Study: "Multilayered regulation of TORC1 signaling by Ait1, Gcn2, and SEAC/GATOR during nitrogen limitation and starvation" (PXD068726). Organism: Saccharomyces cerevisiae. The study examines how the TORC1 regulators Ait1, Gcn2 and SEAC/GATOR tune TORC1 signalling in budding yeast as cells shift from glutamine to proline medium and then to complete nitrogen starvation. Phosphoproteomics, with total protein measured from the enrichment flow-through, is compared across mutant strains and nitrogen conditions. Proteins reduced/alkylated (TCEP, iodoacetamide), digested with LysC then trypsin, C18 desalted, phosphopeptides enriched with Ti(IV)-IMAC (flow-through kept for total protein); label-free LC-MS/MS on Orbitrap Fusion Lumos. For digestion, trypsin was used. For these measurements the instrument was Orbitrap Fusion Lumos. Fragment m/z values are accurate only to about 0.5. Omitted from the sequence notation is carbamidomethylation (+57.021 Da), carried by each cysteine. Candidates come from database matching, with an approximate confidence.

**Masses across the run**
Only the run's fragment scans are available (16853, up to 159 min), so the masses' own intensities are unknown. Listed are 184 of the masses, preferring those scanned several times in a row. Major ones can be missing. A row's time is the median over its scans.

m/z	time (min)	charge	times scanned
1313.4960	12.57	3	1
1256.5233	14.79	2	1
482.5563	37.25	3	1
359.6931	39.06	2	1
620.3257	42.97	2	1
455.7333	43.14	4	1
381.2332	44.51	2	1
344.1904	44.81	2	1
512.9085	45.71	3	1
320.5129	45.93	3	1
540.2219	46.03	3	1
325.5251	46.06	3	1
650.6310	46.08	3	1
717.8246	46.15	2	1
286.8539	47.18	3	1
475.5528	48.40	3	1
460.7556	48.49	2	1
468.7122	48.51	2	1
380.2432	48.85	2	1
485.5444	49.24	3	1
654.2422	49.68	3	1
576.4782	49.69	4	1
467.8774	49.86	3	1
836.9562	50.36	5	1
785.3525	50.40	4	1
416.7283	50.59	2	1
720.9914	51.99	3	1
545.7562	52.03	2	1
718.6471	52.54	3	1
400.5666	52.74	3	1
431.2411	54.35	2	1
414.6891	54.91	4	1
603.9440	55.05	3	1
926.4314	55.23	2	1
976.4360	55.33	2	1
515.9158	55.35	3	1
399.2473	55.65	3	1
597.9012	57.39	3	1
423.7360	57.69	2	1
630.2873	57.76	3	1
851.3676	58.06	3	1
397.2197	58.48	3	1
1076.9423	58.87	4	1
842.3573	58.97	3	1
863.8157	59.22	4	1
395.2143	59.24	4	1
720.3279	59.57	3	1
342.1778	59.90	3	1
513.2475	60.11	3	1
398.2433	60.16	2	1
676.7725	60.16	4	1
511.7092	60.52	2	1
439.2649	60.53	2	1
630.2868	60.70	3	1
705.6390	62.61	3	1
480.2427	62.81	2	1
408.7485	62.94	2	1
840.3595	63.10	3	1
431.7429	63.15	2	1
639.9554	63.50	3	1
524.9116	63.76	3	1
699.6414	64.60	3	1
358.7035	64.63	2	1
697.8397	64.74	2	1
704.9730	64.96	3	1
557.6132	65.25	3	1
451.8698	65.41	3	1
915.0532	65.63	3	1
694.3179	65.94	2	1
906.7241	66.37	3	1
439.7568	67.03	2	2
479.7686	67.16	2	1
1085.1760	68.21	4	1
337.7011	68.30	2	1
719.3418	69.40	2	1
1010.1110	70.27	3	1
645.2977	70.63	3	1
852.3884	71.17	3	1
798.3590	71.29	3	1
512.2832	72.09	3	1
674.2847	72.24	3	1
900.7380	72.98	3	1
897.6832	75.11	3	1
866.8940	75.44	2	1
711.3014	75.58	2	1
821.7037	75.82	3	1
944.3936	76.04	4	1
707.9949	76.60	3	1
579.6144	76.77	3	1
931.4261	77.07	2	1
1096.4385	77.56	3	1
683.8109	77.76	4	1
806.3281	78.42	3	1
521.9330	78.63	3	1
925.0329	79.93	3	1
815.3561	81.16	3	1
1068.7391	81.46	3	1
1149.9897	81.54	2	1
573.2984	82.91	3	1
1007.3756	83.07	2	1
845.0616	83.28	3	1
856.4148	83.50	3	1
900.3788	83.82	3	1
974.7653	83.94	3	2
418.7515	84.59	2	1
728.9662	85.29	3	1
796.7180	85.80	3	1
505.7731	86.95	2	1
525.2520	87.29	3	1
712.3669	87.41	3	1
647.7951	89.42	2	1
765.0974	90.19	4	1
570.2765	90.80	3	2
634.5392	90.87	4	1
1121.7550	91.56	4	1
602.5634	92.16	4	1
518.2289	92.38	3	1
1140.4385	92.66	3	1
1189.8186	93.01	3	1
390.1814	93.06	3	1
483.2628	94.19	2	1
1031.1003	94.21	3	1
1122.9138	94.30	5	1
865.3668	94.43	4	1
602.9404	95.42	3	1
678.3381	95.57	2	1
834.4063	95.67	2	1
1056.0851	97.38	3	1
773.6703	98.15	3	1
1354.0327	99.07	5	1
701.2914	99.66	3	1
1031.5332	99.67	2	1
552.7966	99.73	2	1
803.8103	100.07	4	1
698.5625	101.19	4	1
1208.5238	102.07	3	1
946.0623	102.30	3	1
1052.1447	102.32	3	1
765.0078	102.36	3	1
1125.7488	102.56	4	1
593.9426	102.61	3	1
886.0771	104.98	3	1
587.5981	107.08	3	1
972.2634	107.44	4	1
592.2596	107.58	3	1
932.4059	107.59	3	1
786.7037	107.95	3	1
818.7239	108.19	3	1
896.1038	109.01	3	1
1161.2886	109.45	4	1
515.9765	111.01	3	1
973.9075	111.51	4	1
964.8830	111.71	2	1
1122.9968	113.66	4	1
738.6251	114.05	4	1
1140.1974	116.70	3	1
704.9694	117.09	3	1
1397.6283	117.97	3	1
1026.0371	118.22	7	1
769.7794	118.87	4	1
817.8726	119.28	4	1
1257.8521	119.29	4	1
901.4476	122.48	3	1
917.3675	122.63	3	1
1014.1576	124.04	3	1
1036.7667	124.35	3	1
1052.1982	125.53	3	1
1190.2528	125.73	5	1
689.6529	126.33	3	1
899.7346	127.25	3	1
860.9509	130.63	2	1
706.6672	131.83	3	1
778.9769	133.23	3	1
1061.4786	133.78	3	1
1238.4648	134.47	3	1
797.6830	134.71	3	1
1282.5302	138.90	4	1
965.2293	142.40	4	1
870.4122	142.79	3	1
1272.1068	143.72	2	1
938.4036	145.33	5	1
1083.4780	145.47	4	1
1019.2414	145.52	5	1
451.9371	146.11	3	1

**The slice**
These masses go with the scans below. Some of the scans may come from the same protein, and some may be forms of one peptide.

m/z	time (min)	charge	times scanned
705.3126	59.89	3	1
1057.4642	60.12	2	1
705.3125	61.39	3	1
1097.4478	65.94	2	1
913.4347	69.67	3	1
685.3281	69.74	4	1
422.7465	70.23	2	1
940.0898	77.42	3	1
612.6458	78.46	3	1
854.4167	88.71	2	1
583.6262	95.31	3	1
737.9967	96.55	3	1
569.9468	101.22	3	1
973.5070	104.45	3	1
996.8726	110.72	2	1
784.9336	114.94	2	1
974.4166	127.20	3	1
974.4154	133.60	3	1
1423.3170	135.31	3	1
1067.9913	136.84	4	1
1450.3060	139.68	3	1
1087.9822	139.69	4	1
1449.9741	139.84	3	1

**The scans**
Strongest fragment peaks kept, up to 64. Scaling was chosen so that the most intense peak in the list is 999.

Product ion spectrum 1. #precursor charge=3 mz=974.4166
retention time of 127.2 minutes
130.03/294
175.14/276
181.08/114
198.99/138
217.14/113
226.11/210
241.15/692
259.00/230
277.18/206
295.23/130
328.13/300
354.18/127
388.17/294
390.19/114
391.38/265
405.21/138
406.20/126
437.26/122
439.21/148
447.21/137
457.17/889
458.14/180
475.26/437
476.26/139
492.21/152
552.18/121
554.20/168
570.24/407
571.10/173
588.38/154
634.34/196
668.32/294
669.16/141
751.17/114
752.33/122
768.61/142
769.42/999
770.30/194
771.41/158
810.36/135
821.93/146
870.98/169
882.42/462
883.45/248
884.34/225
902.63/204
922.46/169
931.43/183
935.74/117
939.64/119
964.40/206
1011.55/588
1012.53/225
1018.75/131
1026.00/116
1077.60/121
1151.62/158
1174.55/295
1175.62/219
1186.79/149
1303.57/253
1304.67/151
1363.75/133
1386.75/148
Rank 1: [+42.0106]-SEESLFESS[+79.9663]PQKM[+15.9949]EYEITNYSER, probability 0.85 / [+42.0106]-SEESLFES[+79.9663]SPQKM[+15.9949]EYEITNYSER, probability 0.15
The doubt is over which residue is modified.
Source protein: Acetyl-CoA carboxylase (ACC1, Q00955)
Interpreted peaks for the first candidate:
130.03 → b1
175.14 → y1
241.15 → b2-H2O
259.00 → b2
388.17 → b3
447.21 → a4
457.17 → b4-H2O
458.14 → b4-H2O iso1
475.26 → b4
476.26 → b4 iso1
554.20 → y4
570.24 → b5-H2O
571.10 → b5-H2O iso1
668.32 → y5
669.16 → y5 iso1
752.33 → y6-NH3
769.42 → y6
770.30 → y6 iso1
882.42 → y7
883.45 → y7 iso1
902.63 → y14++
931.43 → y22+++
1011.55 → y8
1012.53 → y8 iso1
1174.55 → y9
1175.62 → y9 iso1
1303.57 → y10
1304.67 → y10 iso1

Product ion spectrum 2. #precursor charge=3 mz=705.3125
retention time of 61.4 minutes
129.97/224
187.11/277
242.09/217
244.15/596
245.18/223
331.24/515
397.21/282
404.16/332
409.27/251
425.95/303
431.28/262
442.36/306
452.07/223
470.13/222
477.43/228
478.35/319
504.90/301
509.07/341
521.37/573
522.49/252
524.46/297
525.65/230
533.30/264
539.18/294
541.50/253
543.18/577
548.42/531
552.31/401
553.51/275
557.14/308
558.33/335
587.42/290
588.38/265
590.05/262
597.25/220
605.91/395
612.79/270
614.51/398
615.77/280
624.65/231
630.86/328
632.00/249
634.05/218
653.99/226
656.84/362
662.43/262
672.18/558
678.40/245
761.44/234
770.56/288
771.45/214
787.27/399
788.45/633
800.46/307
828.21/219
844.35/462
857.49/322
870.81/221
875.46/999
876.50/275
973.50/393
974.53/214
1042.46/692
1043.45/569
Rank 1: RANSNEDGES[+79.9663]VSSIQESPK, probability 0.95
Source protein: EH domain-containing and endocytosis protein 1 (EDE1, P34216)
Interpreted peaks:
244.15 → y2
331.24 → y3
543.18 → b5
787.27 → b7
788.45 → y7
828.21 → b15++
844.35 → b8
875.46 → y8
876.50 → y8 iso1
973.50 → b9
1042.46 → b10-H3PO4
1043.45 → b10-H3PO4 iso1

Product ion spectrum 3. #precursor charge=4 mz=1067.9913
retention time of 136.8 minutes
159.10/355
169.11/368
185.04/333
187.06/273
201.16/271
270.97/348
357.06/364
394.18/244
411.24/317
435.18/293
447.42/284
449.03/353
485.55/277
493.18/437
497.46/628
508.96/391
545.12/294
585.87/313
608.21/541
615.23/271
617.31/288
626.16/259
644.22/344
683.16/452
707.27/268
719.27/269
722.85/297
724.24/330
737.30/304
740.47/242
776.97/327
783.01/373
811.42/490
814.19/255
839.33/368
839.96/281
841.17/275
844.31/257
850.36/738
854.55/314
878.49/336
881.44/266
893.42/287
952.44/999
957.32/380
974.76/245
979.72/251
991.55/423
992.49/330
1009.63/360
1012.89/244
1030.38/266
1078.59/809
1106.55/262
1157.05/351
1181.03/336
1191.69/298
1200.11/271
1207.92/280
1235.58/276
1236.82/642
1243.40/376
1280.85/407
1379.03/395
Rank 1: DNTGNLSHIPGEWEAT[+79.9663]PATASTDVLSNETTEVIEDGSTTK as its M+1 isotope, probability 0.35 / DNTGNLSHIPGEWEATPATASTDVLS[+79.9663]NETTEVIEDGSTTK as its M+1 isotope, probability 0.20 / DNTGNLSHIPGEWEATPATAS[+79.9663]TDVLSNETTEVIEDGSTTK as its M+1 isotope, probability 0.15 / DNTGNLSHIPGEWEATPAT[+79.9663]ASTDVLSNETTEVIEDGSTTK as its M+1 isotope, probability 0.10
The doubt is over which residue is modified.
Source protein: EH domain-containing and endocytosis protein 1 (EDE1, P34216), if the peptide is right
Interpreted peaks for the first candidate:
159.10 → imm. W
493.18 → y5
608.21 → y6
615.23 → b6
719.27 → y7-H2O
737.30 → y7
811.42 → b15++
839.33 → b8
850.36 → y8
952.44 → b9
1078.59 → y10
1106.55 → b11
1235.58 → b12

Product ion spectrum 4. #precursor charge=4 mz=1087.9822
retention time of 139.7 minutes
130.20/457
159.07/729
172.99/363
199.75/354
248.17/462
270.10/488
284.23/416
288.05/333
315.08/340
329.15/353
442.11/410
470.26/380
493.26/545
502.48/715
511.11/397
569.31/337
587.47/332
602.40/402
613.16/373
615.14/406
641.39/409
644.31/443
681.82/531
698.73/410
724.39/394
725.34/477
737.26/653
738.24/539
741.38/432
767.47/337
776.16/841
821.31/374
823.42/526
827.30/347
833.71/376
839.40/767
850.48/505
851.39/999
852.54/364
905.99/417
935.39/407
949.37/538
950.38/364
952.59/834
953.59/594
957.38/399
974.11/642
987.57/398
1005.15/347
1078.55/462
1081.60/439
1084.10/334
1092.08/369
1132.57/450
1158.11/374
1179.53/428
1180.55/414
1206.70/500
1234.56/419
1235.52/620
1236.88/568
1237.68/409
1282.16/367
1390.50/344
Rank 1: DNTGNLSHIPGEWEAT[+79.9663]PATASTDVLS[+79.9663]NETTEVIEDGSTTK as its M+1 isotope, probability 0.20 / DNTGNLSHIPGEWEAT[+79.9663]PATAS[+79.9663]TDVLSNETTEVIEDGSTTK as its M+1 isotope, probability 0.15 / DNTGNLSHIPGEWEAT[+79.9663]PATAST[+79.9663]DVLSNETTEVIEDGSTTK as its M+1 isotope, probability 0.10 / DNTGNLSHIPGEWEATPATAS[+79.9663]TDVLS[+79.9663]NETTEVIEDGSTTK as its M+1 isotope, probability 0.05
The doubt is over which residue is modified.
Source protein: EH domain-containing and endocytosis protein 1 (EDE1, P34216), if the peptide is right
Interpreted peaks for the first candidate:
159.07 → imm. W
248.17 → y2
493.26 → y5
737.26 → y7
776.16 → b14++
839.40 → b8
850.48 → y8
949.37 → y9
950.38 → y9 iso1
952.59 → b9
953.59 → b9 iso1
987.57 → b19-H3PO4++
1078.55 → y10
1179.53 → y11
1235.52 → b12

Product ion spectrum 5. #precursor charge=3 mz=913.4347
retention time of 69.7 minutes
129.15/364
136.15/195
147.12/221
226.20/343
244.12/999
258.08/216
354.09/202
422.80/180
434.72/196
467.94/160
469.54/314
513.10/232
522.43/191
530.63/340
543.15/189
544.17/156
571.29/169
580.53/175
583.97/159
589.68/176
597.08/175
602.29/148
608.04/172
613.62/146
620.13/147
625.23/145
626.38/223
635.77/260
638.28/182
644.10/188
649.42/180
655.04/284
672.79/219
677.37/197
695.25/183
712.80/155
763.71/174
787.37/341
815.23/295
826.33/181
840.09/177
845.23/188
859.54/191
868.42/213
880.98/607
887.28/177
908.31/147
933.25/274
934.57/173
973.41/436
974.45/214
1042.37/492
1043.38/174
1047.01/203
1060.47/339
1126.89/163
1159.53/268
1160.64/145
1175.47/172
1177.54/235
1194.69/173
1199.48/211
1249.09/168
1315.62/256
Against scan 2, this peptide measures about 624.37 Da heavier. Recurring here: scan 2's b5, b7, b9 and y2.
Rank 1: RANSNEDGESVSSIQES[+79.9663]PKISAQPK, probability 0.85 / RANSNEDGESVSS[+79.9663]IQESPKISAQPK, probability 0.05 / RANSNEDGESVS[+79.9663]SIQESPKISAQPK, probability 0.05
The doubt is over which residue is modified.
Source protein: EH domain-containing and endocytosis protein 1 (EDE1, P34216)
Interpreted peaks for the first candidate:
129.15 → a1 or y1-H2O
147.12 → y1
226.20 → y2-H2O
244.12 → y2
422.80 → b8++
469.54 → y12+++ or y9-H3PO4++
530.63 → b10++
543.15 → b5
580.53 → b11++
626.38 → y6-NH3
787.37 → b7
826.33 → b8-H2O
840.09 → y15++
868.42 → y8
880.98 → precursor-H3PO4+++
973.41 → b9
974.45 → b9 iso1
1042.37 → b10-H2O
1060.47 → b10
1159.53 → b11
1160.64 → b11 iso1
1194.69 → y11-H3PO4
1199.48 → y22++ or b23-H3PO4++
1315.62 → b13-H2O

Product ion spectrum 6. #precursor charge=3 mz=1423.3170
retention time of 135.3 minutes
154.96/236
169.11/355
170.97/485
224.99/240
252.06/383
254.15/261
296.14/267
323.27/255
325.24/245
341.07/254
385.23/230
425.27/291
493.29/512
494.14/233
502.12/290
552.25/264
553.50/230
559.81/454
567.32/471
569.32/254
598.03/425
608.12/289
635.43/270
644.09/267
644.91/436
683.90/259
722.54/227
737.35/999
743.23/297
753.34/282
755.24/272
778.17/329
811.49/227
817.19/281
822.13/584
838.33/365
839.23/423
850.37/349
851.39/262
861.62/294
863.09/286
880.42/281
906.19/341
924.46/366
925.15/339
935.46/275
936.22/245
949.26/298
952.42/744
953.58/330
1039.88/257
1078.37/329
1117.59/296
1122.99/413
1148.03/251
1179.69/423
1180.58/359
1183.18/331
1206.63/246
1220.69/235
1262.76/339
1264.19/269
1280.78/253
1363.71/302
Rank 1: DNTGNLSHIPGEWEAT[+79.9663]PATASTDVLSNETTEVIEDGSTTK, probability 0.35 / DNTGNLSHIPGEWEATPATASTDVLS[+79.9663]NETTEVIEDGSTTK, probability 0.25 / DNTGNLSHIPGEWEATPATAS[+79.9663]TDVLSNETTEVIEDGSTTK, probability 0.10 / DNTGNLSHIPGEWEATPAT[+79.9663]ASTDVLSNETTEVIEDGSTTK, probability 0.05
The doubt is over which residue is modified.
Source protein: EH domain-containing and endocytosis protein 1 (EDE1, P34216), if the peptide is right
Interpreted peaks for the first candidate:
493.29 → y5
502.12 → b5
608.12 → y6
737.35 → y7
839.23 → b8
850.37 → y8
935.46 → b9-NH3
949.26 → y9
952.42 → b9
953.58 → b9 iso1
1078.37 → y10
1179.69 → y11
1180.58 → y11 iso1
1264.19 → b24-H2O++
1280.78 → b25-H3PO4++ or y12

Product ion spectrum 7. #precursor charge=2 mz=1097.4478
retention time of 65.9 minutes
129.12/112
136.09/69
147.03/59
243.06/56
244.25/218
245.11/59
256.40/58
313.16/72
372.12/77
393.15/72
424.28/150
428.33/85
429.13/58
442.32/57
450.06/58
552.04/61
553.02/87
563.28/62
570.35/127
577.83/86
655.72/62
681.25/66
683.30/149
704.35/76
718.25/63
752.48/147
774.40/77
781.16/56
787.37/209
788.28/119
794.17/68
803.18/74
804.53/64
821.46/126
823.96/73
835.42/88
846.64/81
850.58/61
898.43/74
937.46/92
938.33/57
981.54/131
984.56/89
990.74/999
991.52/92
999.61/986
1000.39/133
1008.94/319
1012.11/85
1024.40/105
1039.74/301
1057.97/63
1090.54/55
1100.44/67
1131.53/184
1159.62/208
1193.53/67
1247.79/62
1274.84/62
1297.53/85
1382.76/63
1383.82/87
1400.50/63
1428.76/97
Compared with scan 5, the neutral mass is about 544.40 Da lighter. Shared peaks include that scan's b7, b11, y1 and y2.
Rank 1: RANSNEDGESVSS[+79.9663]IQES[+79.9663]PK, probability 0.65 / RANSNEDGESVS[+79.9663]SIQES[+79.9663]PK, probability 0.30
The doubt is over which residue is modified.
Source protein: EH domain-containing and endocytosis protein 1 (EDE1, P34216)
Interpreted peaks for the first candidate:
129.12 → a1 or y1-H2O
147.03 → y1
244.25 → y2
313.16 → y3-H3PO4
393.15 → y3-H2O
442.32 → y4-H3PO4
570.35 → y5-H3PO4
683.30 → y6-H3PO4
704.35 → y12++
787.37 → b7
788.28 → b7 iso1
850.58 → y7-H3PO4
937.46 → y8-H3PO4
938.33 → y8-H3PO4 iso1
1024.40 → b18++
1131.53 → a11
1159.62 → b11
1428.76 → b14-H3PO4

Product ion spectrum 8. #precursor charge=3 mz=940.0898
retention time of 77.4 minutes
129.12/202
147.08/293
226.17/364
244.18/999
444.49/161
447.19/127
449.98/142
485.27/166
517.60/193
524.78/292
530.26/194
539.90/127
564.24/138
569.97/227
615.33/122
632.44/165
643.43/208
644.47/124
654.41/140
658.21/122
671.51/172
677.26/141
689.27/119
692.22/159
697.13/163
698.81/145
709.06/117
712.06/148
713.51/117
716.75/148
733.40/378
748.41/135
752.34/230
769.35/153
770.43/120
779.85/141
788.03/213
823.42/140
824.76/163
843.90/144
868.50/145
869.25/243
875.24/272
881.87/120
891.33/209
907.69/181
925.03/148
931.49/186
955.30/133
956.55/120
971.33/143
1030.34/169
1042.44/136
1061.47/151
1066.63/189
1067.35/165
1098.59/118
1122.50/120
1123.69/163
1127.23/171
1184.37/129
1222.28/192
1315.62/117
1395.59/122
Relative to scan 5, the neutral mass is about 79.97 Da heavier. The peaks in common include that scan's y1, y2 and y8.
Rank 1: RANS[+79.9663]NEDGESVSSIQES[+79.9663]PKISAQPK, probability 0.95
Source protein: EH domain-containing and endocytosis protein 1 (EDE1, P34216)
Interpreted peaks:
129.12 → a1 or y1-H2O
147.08 → y1
226.17 → y2-H2O
244.18 → y2
530.26 → y5
643.43 → y6
654.41 → y12-H3PO4++ or b6-H3PO4
658.21 → b13-H3PO4++
752.34 → b6
769.35 → b7-H3PO4
868.50 → y8
907.69 → precursor-H3PO4+++
1042.44 → b10-H3PO4
1066.63 → y10-H3PO4
1098.59 → y20++

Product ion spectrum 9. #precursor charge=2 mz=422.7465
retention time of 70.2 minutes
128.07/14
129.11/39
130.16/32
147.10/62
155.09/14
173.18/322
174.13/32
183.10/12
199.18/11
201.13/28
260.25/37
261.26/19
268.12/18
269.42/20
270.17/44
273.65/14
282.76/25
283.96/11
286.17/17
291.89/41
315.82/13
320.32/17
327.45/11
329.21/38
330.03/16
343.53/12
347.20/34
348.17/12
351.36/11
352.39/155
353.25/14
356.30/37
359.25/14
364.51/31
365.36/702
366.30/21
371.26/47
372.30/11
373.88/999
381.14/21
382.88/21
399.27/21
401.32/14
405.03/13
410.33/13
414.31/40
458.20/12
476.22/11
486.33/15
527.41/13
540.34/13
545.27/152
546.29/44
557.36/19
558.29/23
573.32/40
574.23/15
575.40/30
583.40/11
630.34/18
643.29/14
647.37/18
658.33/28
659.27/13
Rank 1: no reliable match

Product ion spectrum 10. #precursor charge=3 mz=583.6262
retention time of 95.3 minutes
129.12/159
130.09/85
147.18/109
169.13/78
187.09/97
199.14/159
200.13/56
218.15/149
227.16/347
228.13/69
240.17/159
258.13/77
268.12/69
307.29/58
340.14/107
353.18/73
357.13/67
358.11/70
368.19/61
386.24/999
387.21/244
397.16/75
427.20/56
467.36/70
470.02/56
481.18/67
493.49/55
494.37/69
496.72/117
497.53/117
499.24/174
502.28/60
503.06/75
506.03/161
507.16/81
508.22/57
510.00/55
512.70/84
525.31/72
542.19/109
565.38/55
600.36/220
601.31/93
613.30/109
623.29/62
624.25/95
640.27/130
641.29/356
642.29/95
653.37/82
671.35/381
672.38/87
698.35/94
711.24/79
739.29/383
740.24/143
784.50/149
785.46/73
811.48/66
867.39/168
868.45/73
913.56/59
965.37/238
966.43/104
Rank 1: KNDS[+79.9663]DVPELATIPAAK, probability 0.99
Source protein: Homocitrate synthase, cytosolic isozyme (LYS20, P48570)
Interpreted peaks:
129.12 → y1-H2O
147.18 → y1
218.15 → y2
340.14 → b3-H2O
358.11 → b3
368.19 → y4-H2O
386.24 → y4
387.21 → y4 iso1
427.20 → b4-H3PO4
499.24 → y5
506.03 → y10++
525.31 → b4
542.19 → b5-H3PO4
600.36 → y6
601.31 → y6 iso1
613.30 → y12++
640.27 → b5
641.29 → b6-H3PO4
642.29 → b6-H3PO4 iso1
653.37 → y7-H2O
671.35 → y7
672.38 → y7 iso1
711.24 → a6
739.29 → b6
740.24 → b6 iso1
784.50 → y8
785.46 → y8 iso1
867.39 → b8-H3PO4
868.45 → b8-H3PO4 iso1
913.56 → y9
965.37 → b8
966.43 → b8 iso1

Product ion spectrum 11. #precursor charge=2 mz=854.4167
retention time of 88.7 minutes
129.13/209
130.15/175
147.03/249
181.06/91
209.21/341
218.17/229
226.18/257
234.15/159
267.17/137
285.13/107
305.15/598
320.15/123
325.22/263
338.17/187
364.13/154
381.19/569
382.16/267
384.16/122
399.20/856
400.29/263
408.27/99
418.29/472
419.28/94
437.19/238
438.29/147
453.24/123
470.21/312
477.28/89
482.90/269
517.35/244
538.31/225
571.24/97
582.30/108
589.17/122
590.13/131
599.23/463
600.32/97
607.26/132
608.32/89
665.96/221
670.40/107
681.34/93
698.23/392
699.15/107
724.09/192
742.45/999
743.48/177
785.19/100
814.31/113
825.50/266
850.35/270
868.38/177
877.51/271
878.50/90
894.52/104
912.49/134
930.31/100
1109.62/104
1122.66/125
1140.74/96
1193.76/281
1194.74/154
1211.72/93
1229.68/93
Rank 1: NFHAEVST[+79.9663]PQVLSAK, probability 0.85 / NFHAEVS[+79.9663]TPQVLSAK, probability 0.15
The doubt is over which residue is modified.
Source protein: Homocitrate synthase, cytosolic isozyme (LYS20, P48570)
Interpreted peaks for the first candidate:
129.13 → y1-H2O
147.03 → y1
218.17 → y2
234.15 → a2
305.15 → y3
381.19 → b3-H2O
399.20 → b3
418.29 → y4
419.28 → y4 iso1
453.24 → b4-NH3 or y8-H2O++
470.21 → b4
517.35 → y5
571.24 → a5
582.30 → b5-NH3
599.23 → b5
600.32 → b5 iso1
670.40 → a6
681.34 → b6-NH3
698.23 → b6
699.15 → b6 iso1
724.09 → y13++
742.45 → y7
743.48 → y7 iso1
825.50 → y8-H3PO4
868.38 → b8-H3PO4
912.49 → y9-H3PO4
1109.62 → y10
1211.72 → y12-H3PO4

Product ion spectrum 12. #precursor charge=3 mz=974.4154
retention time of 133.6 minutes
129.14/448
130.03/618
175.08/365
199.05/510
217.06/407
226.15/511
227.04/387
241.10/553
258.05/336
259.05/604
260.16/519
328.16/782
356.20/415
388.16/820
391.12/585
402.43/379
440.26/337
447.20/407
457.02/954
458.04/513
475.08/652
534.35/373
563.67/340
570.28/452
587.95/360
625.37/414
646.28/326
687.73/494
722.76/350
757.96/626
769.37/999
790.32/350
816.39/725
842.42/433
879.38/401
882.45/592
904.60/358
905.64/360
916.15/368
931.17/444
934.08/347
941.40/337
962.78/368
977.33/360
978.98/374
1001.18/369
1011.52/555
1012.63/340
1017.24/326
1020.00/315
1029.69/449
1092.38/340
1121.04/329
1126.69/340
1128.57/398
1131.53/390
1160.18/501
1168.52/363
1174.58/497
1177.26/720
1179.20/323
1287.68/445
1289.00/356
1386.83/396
The same precursor as scan 1, but 6 min later. Recurring here: that scan's b2, b3, b4, y1, y6, y7, y8 and y9.
Rank 1: [+42.0106]-SEESLFESS[+79.9663]PQKM[+15.9949]EYEITNYSER, probability 0.75 / [+42.0106]-SEESLFES[+79.9663]SPQKM[+15.9949]EYEITNYSER, probability 0.20
The doubt is over which residue is modified.
Source protein: Acetyl-CoA carboxylase (ACC1, Q00955)
Interpreted peaks for the first candidate:
130.03 → b1
175.08 → y1
241.10 → b2-H2O
259.05 → b2
388.16 → b3
391.12 → y3
475.08 → b4
769.37 → y6
882.45 → y7
941.40 → precursor-H3PO4+++
1011.52 → y8
1012.63 → y8 iso1
1029.69 → y16++
1174.58 → y9

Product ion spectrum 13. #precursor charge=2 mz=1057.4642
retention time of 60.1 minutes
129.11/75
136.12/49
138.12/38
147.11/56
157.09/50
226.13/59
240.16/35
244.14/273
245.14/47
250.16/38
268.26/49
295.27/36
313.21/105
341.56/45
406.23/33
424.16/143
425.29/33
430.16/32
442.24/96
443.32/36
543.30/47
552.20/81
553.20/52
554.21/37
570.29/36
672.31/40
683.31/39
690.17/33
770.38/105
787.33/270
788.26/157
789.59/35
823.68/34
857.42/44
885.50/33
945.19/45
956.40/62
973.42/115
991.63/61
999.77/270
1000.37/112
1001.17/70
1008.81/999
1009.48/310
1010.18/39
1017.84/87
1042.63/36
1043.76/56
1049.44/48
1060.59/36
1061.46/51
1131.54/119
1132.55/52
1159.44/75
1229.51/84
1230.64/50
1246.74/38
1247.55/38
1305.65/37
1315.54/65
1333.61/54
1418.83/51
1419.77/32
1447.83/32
The same neutral mass as scan 2, at another charge. A modification may sit on another residue here, which would move the fragments between the two sites. The peaks in common include scan 2's b5, b7, b9 and y2.
Rank 1: RANSNEDGESVSSIQES[+79.9663]PK, probability 0.95
Source protein: EH domain-containing and endocytosis protein 1 (EDE1, P34216)
Interpreted peaks:
147.11 → y1
226.13 → y2-H2O
244.14 → y2
313.21 → y3-H3PO4
442.24 → y4-H3PO4
443.32 → y4-H3PO4 iso1
543.30 → b5
570.29 → y5-H3PO4
672.31 → b6
683.31 → y6-H3PO4
770.38 → y7-H3PO4 or b7-NH3
787.33 → b7
788.26 → b7 iso1
857.42 → y8-H3PO4
973.42 → b9
1008.81 → precursor-H3PO4++
1131.54 → a11
1159.44 → b11
1229.51 → b12-NH3 or y12-H3PO4
1305.65 → a13
1315.54 → b13-H2O
1333.61 → b13

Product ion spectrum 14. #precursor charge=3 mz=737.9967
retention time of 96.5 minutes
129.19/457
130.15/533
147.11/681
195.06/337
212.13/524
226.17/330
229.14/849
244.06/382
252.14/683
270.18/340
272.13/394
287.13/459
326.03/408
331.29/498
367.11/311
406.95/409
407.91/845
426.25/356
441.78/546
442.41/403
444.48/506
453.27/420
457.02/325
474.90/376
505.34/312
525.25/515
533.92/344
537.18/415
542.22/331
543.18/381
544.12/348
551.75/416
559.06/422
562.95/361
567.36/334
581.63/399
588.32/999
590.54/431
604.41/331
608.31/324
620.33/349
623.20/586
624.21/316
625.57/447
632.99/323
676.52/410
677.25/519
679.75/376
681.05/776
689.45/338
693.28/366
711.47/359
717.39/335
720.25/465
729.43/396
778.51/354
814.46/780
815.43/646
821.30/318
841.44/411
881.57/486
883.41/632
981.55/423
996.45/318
Rank 1: NNNNNS[+79.9663]SN[+0.9840]GNSISPEGSIALK, probability 0.65 / NNNNNSSNGNSIS[+79.9663]PEGSIALK as its M+1 isotope, probability 0.10 / NNNNN[+0.9840]S[+79.9663]SNGNSISPEGSIALK, probability 0.05
Source protein: Autophagy-related protein 11 (ATG11, Q12527), if the peptide is right
Interpreted peaks for the first candidate:
147.11 → y1
229.14 → b2
331.29 → y3
444.48 → y4
588.32 → y6
608.31 → y12++
717.39 → y7
814.46 → y8
821.30 → y16++
841.44 → b16++

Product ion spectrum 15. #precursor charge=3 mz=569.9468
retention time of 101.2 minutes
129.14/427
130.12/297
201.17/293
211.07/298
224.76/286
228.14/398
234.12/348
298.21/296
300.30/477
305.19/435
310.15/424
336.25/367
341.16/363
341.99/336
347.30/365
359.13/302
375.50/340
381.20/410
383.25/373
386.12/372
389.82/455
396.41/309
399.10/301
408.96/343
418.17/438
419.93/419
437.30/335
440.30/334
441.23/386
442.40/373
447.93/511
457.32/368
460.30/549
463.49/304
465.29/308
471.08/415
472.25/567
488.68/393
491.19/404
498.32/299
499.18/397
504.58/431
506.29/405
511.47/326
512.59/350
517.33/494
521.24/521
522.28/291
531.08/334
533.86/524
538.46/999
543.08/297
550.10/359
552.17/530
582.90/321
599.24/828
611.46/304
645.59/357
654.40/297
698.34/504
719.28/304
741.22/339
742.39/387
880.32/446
Same neutral mass as scan 11, in a different charge state, but 13 min later. Recurring here: that scan's b3, b5, b6, y3, y4, y5 and y7.
Rank 1: NFHAEVST[+79.9663]PQVLSAK, probability 0.75 / NFHAEVS[+79.9663]TPQVLSAK, probability 0.25
The doubt is over which residue is modified.
Source protein: Homocitrate synthase, cytosolic isozyme (LYS20, P48570)
Interpreted peaks for the first candidate:
129.14 → y1-H2O
201.17 → y2-NH3
234.12 → a2
300.30 → b5++
305.19 → y3
399.10 → b3
418.17 → y4
517.33 → y5
599.24 → b5
698.34 → b6
742.39 → y7

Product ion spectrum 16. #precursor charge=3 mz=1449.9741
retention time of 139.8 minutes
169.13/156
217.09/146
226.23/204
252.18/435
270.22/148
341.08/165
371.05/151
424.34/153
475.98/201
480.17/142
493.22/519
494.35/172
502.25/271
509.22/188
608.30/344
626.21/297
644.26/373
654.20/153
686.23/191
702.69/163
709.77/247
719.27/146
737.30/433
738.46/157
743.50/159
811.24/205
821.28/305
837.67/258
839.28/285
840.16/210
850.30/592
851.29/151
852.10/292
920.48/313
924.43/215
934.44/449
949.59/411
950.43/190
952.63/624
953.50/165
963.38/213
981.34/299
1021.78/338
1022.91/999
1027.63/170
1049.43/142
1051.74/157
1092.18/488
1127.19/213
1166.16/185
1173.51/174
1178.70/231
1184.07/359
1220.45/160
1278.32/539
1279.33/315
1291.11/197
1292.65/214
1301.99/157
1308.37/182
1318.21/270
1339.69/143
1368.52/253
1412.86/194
Rank 1: DNTGNLSHIPGEWEAT[+79.9663]PATASTDVLSNET[+79.9663]TEVIEDGSTTK, probability 0.35 / DNTGNLSHIPGEWEAT[+79.9663]PATASTDVLS[+79.9663]NETTEVIEDGSTTK, probability 0.15 / DNTGNLSHIPGEWEAT[+79.9663]PATASTDVLSNETT[+79.9663]EVIEDGSTTK, probability 0.15
The doubt is over which residue is modified.
Source protein: EH domain-containing and endocytosis protein 1 (EDE1, P34216), if the peptide is right
Interpreted peaks for the first candidate:
371.05 → b4-NH3
493.22 → y5
494.35 → y5 iso1
502.25 → b5
608.30 → y6
719.27 → y7-H2O
737.30 → y7
738.46 → y7 iso1
821.28 → b8-H2O
839.28 → b8
850.30 → y8
851.29 → y8 iso1
924.43 → a9
934.44 → b9-H2O
949.59 → y9
952.63 → b9
953.50 → b9 iso1
1022.91 → b20-H3PO4++
1049.43 → b10
1166.16 → b22++

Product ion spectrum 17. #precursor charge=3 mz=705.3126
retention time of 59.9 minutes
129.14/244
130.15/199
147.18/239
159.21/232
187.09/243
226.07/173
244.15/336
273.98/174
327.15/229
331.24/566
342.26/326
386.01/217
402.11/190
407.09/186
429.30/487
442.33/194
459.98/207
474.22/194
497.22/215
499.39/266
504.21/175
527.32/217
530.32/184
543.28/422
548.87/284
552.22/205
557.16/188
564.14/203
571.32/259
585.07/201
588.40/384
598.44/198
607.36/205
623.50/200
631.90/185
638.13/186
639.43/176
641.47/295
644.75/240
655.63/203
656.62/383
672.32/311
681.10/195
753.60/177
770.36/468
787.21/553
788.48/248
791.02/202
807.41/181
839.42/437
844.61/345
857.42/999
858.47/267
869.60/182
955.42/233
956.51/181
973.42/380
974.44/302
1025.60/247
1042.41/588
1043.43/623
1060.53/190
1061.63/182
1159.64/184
Same precursor as scan 2, but 2 min earlier. A modification may sit on another residue here, which would move the fragments between the two sites. The peaks in common include scan 2's b5, b7, b9, y2 and y3.
Rank 1: RANSNEDGESVSS[+79.9663]IQESPK, probability 0.65 / RANSNEDGESVS[+79.9663]SIQESPK, probability 0.30
The doubt is over which residue is modified.
Source protein: EH domain-containing and endocytosis protein 1 (EDE1, P34216)
Interpreted peaks for the first candidate:
129.14 → a1 or y1-H2O
147.18 → y1
244.15 → y2
331.24 → y3
342.26 → b3
429.30 → b4
543.28 → b5
588.40 → y5
672.32 → b6
770.36 → y7-H3PO4 or b7-NH3
787.21 → b7
857.42 → y8-H3PO4
858.47 → y8-H3PO4 iso1
955.42 → y8
973.42 → b9
974.44 → b9 iso1
1042.41 → b10-H2O
1060.53 → b10
1159.64 → b11

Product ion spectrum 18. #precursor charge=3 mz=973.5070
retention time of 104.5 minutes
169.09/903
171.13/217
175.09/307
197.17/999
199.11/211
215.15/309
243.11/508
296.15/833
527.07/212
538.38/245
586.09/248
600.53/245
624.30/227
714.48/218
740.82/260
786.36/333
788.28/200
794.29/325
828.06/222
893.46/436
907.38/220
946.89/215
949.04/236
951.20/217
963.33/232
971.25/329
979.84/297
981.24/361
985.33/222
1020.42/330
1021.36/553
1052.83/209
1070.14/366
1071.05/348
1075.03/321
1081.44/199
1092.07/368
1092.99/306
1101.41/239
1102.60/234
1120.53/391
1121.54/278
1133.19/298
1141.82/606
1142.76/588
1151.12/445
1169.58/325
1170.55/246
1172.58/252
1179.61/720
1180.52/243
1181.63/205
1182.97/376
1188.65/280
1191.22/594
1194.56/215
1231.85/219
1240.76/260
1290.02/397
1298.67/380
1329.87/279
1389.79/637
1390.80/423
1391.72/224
Rank 1: LEPVVVNQPNRTT[+79.9663]PLSANSTGVSSLTR as its M+1 isotope, probability 0.80 / LEPVVVNQPNRT[+79.9663]TPLSANSTGVSSLTR as its M+1 isotope, probability 0.15
The doubt is over which residue is modified.
Source protein: EH domain-containing and endocytosis protein 1 (EDE1, P34216)
Interpreted peaks for the first candidate:
175.09 → y1
215.15 → a2
243.11 → b2
538.38 → b5
624.30 → b11++
786.36 → y15++
794.29 → y22+++
907.38 → y9
949.04 → b17++
971.25 → y18++ or y19-H3PO4++
1020.42 → y19++
1021.36 → y10
1172.58 → b23-H3PO4++
1179.61 → y12
1180.52 → y12 iso1
1290.02 → y24++
1389.79 → y14
1390.80 → y14 iso1

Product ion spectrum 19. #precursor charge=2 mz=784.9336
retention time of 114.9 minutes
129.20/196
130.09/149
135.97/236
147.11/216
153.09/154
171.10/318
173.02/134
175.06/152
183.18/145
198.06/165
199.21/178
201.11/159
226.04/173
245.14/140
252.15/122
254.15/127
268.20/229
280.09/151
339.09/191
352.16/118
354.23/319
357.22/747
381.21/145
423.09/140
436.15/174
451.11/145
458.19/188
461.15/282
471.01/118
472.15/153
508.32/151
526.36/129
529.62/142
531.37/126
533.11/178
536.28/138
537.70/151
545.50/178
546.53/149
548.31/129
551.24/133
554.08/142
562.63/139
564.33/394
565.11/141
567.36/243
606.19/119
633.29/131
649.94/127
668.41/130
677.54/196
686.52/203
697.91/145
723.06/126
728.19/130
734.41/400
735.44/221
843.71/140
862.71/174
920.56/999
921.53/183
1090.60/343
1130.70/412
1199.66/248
Rank 1: VAT[+79.9663]PSIPQQPIPLK, probability 0.95
Source protein: EH domain-containing and endocytosis protein 1 (EDE1, P34216)
Interpreted peaks:
147.11 → y1
153.09 → b2-H2O
171.10 → b2
254.15 → b3-H3PO4
352.16 → b3
357.22 → y3
536.28 → b5
551.24 → b6-H3PO4
567.36 → y5
686.52 → y13-H3PO4++
920.56 → y8
921.53 → y8 iso1
1199.66 → y11-H2O

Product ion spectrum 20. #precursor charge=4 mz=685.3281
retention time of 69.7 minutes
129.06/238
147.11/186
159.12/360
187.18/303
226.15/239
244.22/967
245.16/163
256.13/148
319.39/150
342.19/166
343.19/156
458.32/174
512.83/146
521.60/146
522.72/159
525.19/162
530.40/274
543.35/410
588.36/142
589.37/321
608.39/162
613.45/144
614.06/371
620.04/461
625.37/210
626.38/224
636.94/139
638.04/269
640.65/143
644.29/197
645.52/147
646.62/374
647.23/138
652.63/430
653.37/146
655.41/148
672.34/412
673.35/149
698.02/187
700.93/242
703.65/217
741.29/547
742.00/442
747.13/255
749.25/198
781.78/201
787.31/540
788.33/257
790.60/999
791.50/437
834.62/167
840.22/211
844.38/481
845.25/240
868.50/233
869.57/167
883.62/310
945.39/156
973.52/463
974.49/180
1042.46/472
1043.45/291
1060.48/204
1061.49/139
The same neutral mass as scan 5, in a different charge state and at about the same time. Recurring here: that scan's b5, b7, b9, b10, y1, y2, y8 and y15++.
Rank 1: RANSNEDGESVSSIQES[+79.9663]PKISAQPK, probability 0.95
Source protein: EH domain-containing and endocytosis protein 1 (EDE1, P34216)
Interpreted peaks:
147.11 → y1
244.22 → y2
342.19 → b3
530.40 → y5
543.35 → b5
589.37 → y16+++
625.37 → y6-H2O
626.38 → y6-NH3
672.34 → b6
673.35 → b6 iso1
698.02 → y13-H3PO4++
703.65 → y12++
747.13 → y13++
787.31 → b7
788.33 → b7 iso1
790.60 → y14++
834.62 → y16-H3PO4++
840.22 → y15++
844.38 → b8
845.25 → b8 iso1
868.50 → y8
869.57 → y8 iso1
883.62 → y16++
973.52 → b9
974.49 → b9 iso1
1042.46 → b10-H2O
1060.48 → b10
1061.49 → b10 iso1

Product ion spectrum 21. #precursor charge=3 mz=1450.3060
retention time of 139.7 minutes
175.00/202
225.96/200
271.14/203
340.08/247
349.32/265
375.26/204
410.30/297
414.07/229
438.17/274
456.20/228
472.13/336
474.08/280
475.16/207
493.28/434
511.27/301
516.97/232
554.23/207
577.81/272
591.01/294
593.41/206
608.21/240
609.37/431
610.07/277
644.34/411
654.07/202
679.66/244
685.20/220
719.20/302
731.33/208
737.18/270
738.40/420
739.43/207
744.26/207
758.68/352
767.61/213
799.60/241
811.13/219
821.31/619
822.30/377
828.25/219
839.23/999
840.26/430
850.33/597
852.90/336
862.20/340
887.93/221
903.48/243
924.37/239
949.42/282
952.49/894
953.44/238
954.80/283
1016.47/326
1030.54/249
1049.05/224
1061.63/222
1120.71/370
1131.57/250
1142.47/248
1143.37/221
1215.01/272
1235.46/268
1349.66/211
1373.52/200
Rank 1: DNTGNLSHIPGEWEAT[+79.9663]PATASTDVLSNET[+79.9663]TEVIEDGSTTK as its M+1 isotope, probability 0.20 / DNTGNLSHIPGEWEAT[+79.9663]PATASTDVLS[+79.9663]NETTEVIEDGSTTK as its M+1 isotope, probability 0.15 / DNTGNLSHIPGEWEAT[+79.9663]PATASTDVLSNETT[+79.9663]EVIEDGSTTK as its M+1 isotope, probability 0.15 / DNTGNLSHIPGEWEAT[+79.9663]PATAS[+79.9663]TDVLSNETTEVIEDGSTTK as its M+1 isotope, probability 0.05
The doubt is over which residue is modified.
Source protein: EH domain-containing and endocytosis protein 1 (EDE1, P34216), if the peptide is right
Interpreted peaks for the first candidate:
349.32 → y3
493.28 → y5
608.21 → y6
685.20 → b7-NH3
737.18 → y7
821.31 → b8-H2O
822.30 → b8-H2O iso1
839.23 → b8
840.26 → b8 iso1
850.33 → y8
852.90 → b16-H3PO4++
924.37 → a9
949.42 → y9
952.49 → b9
953.44 → b9 iso1
1235.46 → b12
1373.52 → b26++ or y38+++

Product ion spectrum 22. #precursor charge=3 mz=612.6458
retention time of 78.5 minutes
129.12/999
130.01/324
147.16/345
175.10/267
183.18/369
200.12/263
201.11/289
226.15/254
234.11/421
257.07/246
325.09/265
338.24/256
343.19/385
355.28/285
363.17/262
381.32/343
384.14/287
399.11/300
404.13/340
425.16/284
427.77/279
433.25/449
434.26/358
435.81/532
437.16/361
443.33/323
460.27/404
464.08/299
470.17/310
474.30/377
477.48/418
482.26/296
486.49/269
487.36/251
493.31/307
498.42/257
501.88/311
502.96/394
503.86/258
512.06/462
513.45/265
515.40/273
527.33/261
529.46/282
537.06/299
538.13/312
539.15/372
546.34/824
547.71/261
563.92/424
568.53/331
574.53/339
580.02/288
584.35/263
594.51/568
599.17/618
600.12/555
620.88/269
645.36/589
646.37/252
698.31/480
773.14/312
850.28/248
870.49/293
Relative to scan 11, this peptide measures about 128.10 Da heavier. Recurring here: that scan's b3, b4, b5, b6 and y1. Shifted by that mass: scan 11's y3 to 433.25 (y4 here), y4 to 546.34 (y5 here), y5 to 645.36 (y6 here), y7 to 870.49 (y8 here).
Rank 1: NFHAEVST[+79.9663]PQVLSAKK, probability 0.50 / NFHAEVS[+79.9663]TPQVLSAKK, probability 0.45
The doubt is over which residue is modified.
Source protein: Homocitrate synthase, cytosolic isozyme (LYS20, P48570)
Interpreted peaks for the first candidate:
129.12 → y1-H2O
147.16 → y1
200.12 → b3++
234.11 → a2
399.11 → b3
433.25 → y4
435.81 → y8++
470.17 → b4
546.34 → y5
547.71 → b10-H3PO4++
580.02 → precursor-H3PO4+++
599.17 → b5
645.36 → y6
646.37 → y6 iso1
698.31 → b6
870.49 → y8

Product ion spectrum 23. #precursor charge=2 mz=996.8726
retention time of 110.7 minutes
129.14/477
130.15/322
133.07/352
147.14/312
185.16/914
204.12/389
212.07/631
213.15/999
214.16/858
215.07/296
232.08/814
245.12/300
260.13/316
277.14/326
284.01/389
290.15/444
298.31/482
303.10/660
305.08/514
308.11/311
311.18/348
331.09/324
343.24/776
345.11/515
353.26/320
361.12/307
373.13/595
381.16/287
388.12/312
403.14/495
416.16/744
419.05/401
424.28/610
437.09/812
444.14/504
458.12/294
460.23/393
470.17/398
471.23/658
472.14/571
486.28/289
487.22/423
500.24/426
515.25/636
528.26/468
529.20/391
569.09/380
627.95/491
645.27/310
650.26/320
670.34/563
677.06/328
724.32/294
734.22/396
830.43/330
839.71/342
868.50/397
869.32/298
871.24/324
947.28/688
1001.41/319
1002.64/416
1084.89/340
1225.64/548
Rank 1: VIACAIDNPEACEM[+15.9949]CS[+79.9663]G, probability 0.90
Source protein: Ribonucleoside-diphosphate reductase large chain 1 (RNR1, P21524)
Interpreted peaks:
185.16 → a2
213.15 → b2
284.01 → b3
305.08 → y3-H3PO4
403.14 → y3
444.14 → b4
515.25 → b5

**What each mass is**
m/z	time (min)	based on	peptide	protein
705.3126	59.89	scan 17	RANSNEDGESVSS[+79.9663]IQESPK (site uncertain)	EDE1
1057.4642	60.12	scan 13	RANSNEDGESVSSIQES[+79.9663]PK	EDE1
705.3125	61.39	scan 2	RANSNEDGES[+79.9663]VSSIQESPK	EDE1
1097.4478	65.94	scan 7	RANSNEDGESVSS[+79.9663]IQES[+79.9663]PK (site uncertain)	EDE1
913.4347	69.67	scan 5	RANSNEDGESVSSIQES[+79.9663]PKISAQPK (site uncertain)	EDE1
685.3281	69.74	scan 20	RANSNEDGESVSSIQES[+79.9663]PKISAQPK	EDE1
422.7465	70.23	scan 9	no label	-
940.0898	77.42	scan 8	RANS[+79.9663]NEDGESVSSIQES[+79.9663]PKISAQPK	EDE1
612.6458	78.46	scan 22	NFHAEVST[+79.9663]PQVLSAKK (site uncertain)	LYS20
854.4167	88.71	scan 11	NFHAEVST[+79.9663]PQVLSAK (site uncertain)	LYS20
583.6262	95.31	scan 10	KNDS[+79.9663]DVPELATIPAAK	LYS20
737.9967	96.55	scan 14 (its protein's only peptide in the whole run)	NNNNNS[+79.9663]SN[+0.9840]GNSISPEGSIALK (uncertain)	ATG11, if the peptide is right (rests on one peptide)
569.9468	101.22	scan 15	NFHAEVST[+79.9663]PQVLSAK (site uncertain)	LYS20
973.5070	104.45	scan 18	LEPVVVNQPNRTT[+79.9663]PLSANSTGVSSLTR as its M+1 isotope (site uncertain)	EDE1
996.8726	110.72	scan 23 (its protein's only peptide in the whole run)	VIACAIDNPEACEM[+15.9949]CS[+79.9663]G	RNR1 (rests on one peptide)
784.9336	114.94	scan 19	VAT[+79.9663]PSIPQQPIPLK	EDE1
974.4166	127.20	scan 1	[+42.0106]-SEESLFESS[+79.9663]PQKM[+15.9949]EYEITNYSER (site uncertain)	ACC1
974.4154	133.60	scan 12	[+42.0106]-SEESLFESS[+79.9663]PQKM[+15.9949]EYEITNYSER (site uncertain)	ACC1
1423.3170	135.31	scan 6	DNTGNLSHIPGEWEAT[+79.9663]PATASTDVLSNETTEVIEDGSTTK (only a guess)	EDE1, if the peptide is right
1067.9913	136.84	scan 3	DNTGNLSHIPGEWEAT[+79.9663]PATASTDVLSNETTEVIEDGSTTK as its M+1 isotope (only a guess)	EDE1, if the peptide is right
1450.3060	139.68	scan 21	DNTGNLSHIPGEWEAT[+79.9663]PATASTDVLSNET[+79.9663]TEVIEDGSTTK as its M+1 isotope (only a guess)	EDE1, if the peptide is right
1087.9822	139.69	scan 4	DNTGNLSHIPGEWEAT[+79.9663]PATASTDVLS[+79.9663]NETTEVIEDGSTTK as its M+1 isotope (only a guess)	EDE1, if the peptide is right
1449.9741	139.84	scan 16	DNTGNLSHIPGEWEAT[+79.9663]PATASTDVLSNET[+79.9663]TEVIEDGSTTK (only a guess)	EDE1, if the peptide is right

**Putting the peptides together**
- Scans 2, 5, 7, 8, 13, 17, 18, 19 and 20: 4 peptides of EH domain-containing and endocytosis protein 1 (EDE1, P34216). These scans cover residues 226-252, 1084-1108 and 1305-1318 of its 1381 residues. Scans 3, 4, 6, 16 and 21 may belong here too.
- Scans 10, 11, 15 and 22: 3 peptides of Homocitrate synthase, cytosolic isozyme (LYS20, P48570). These scans cover residues 389-404 and 407-422 of its 428 residues.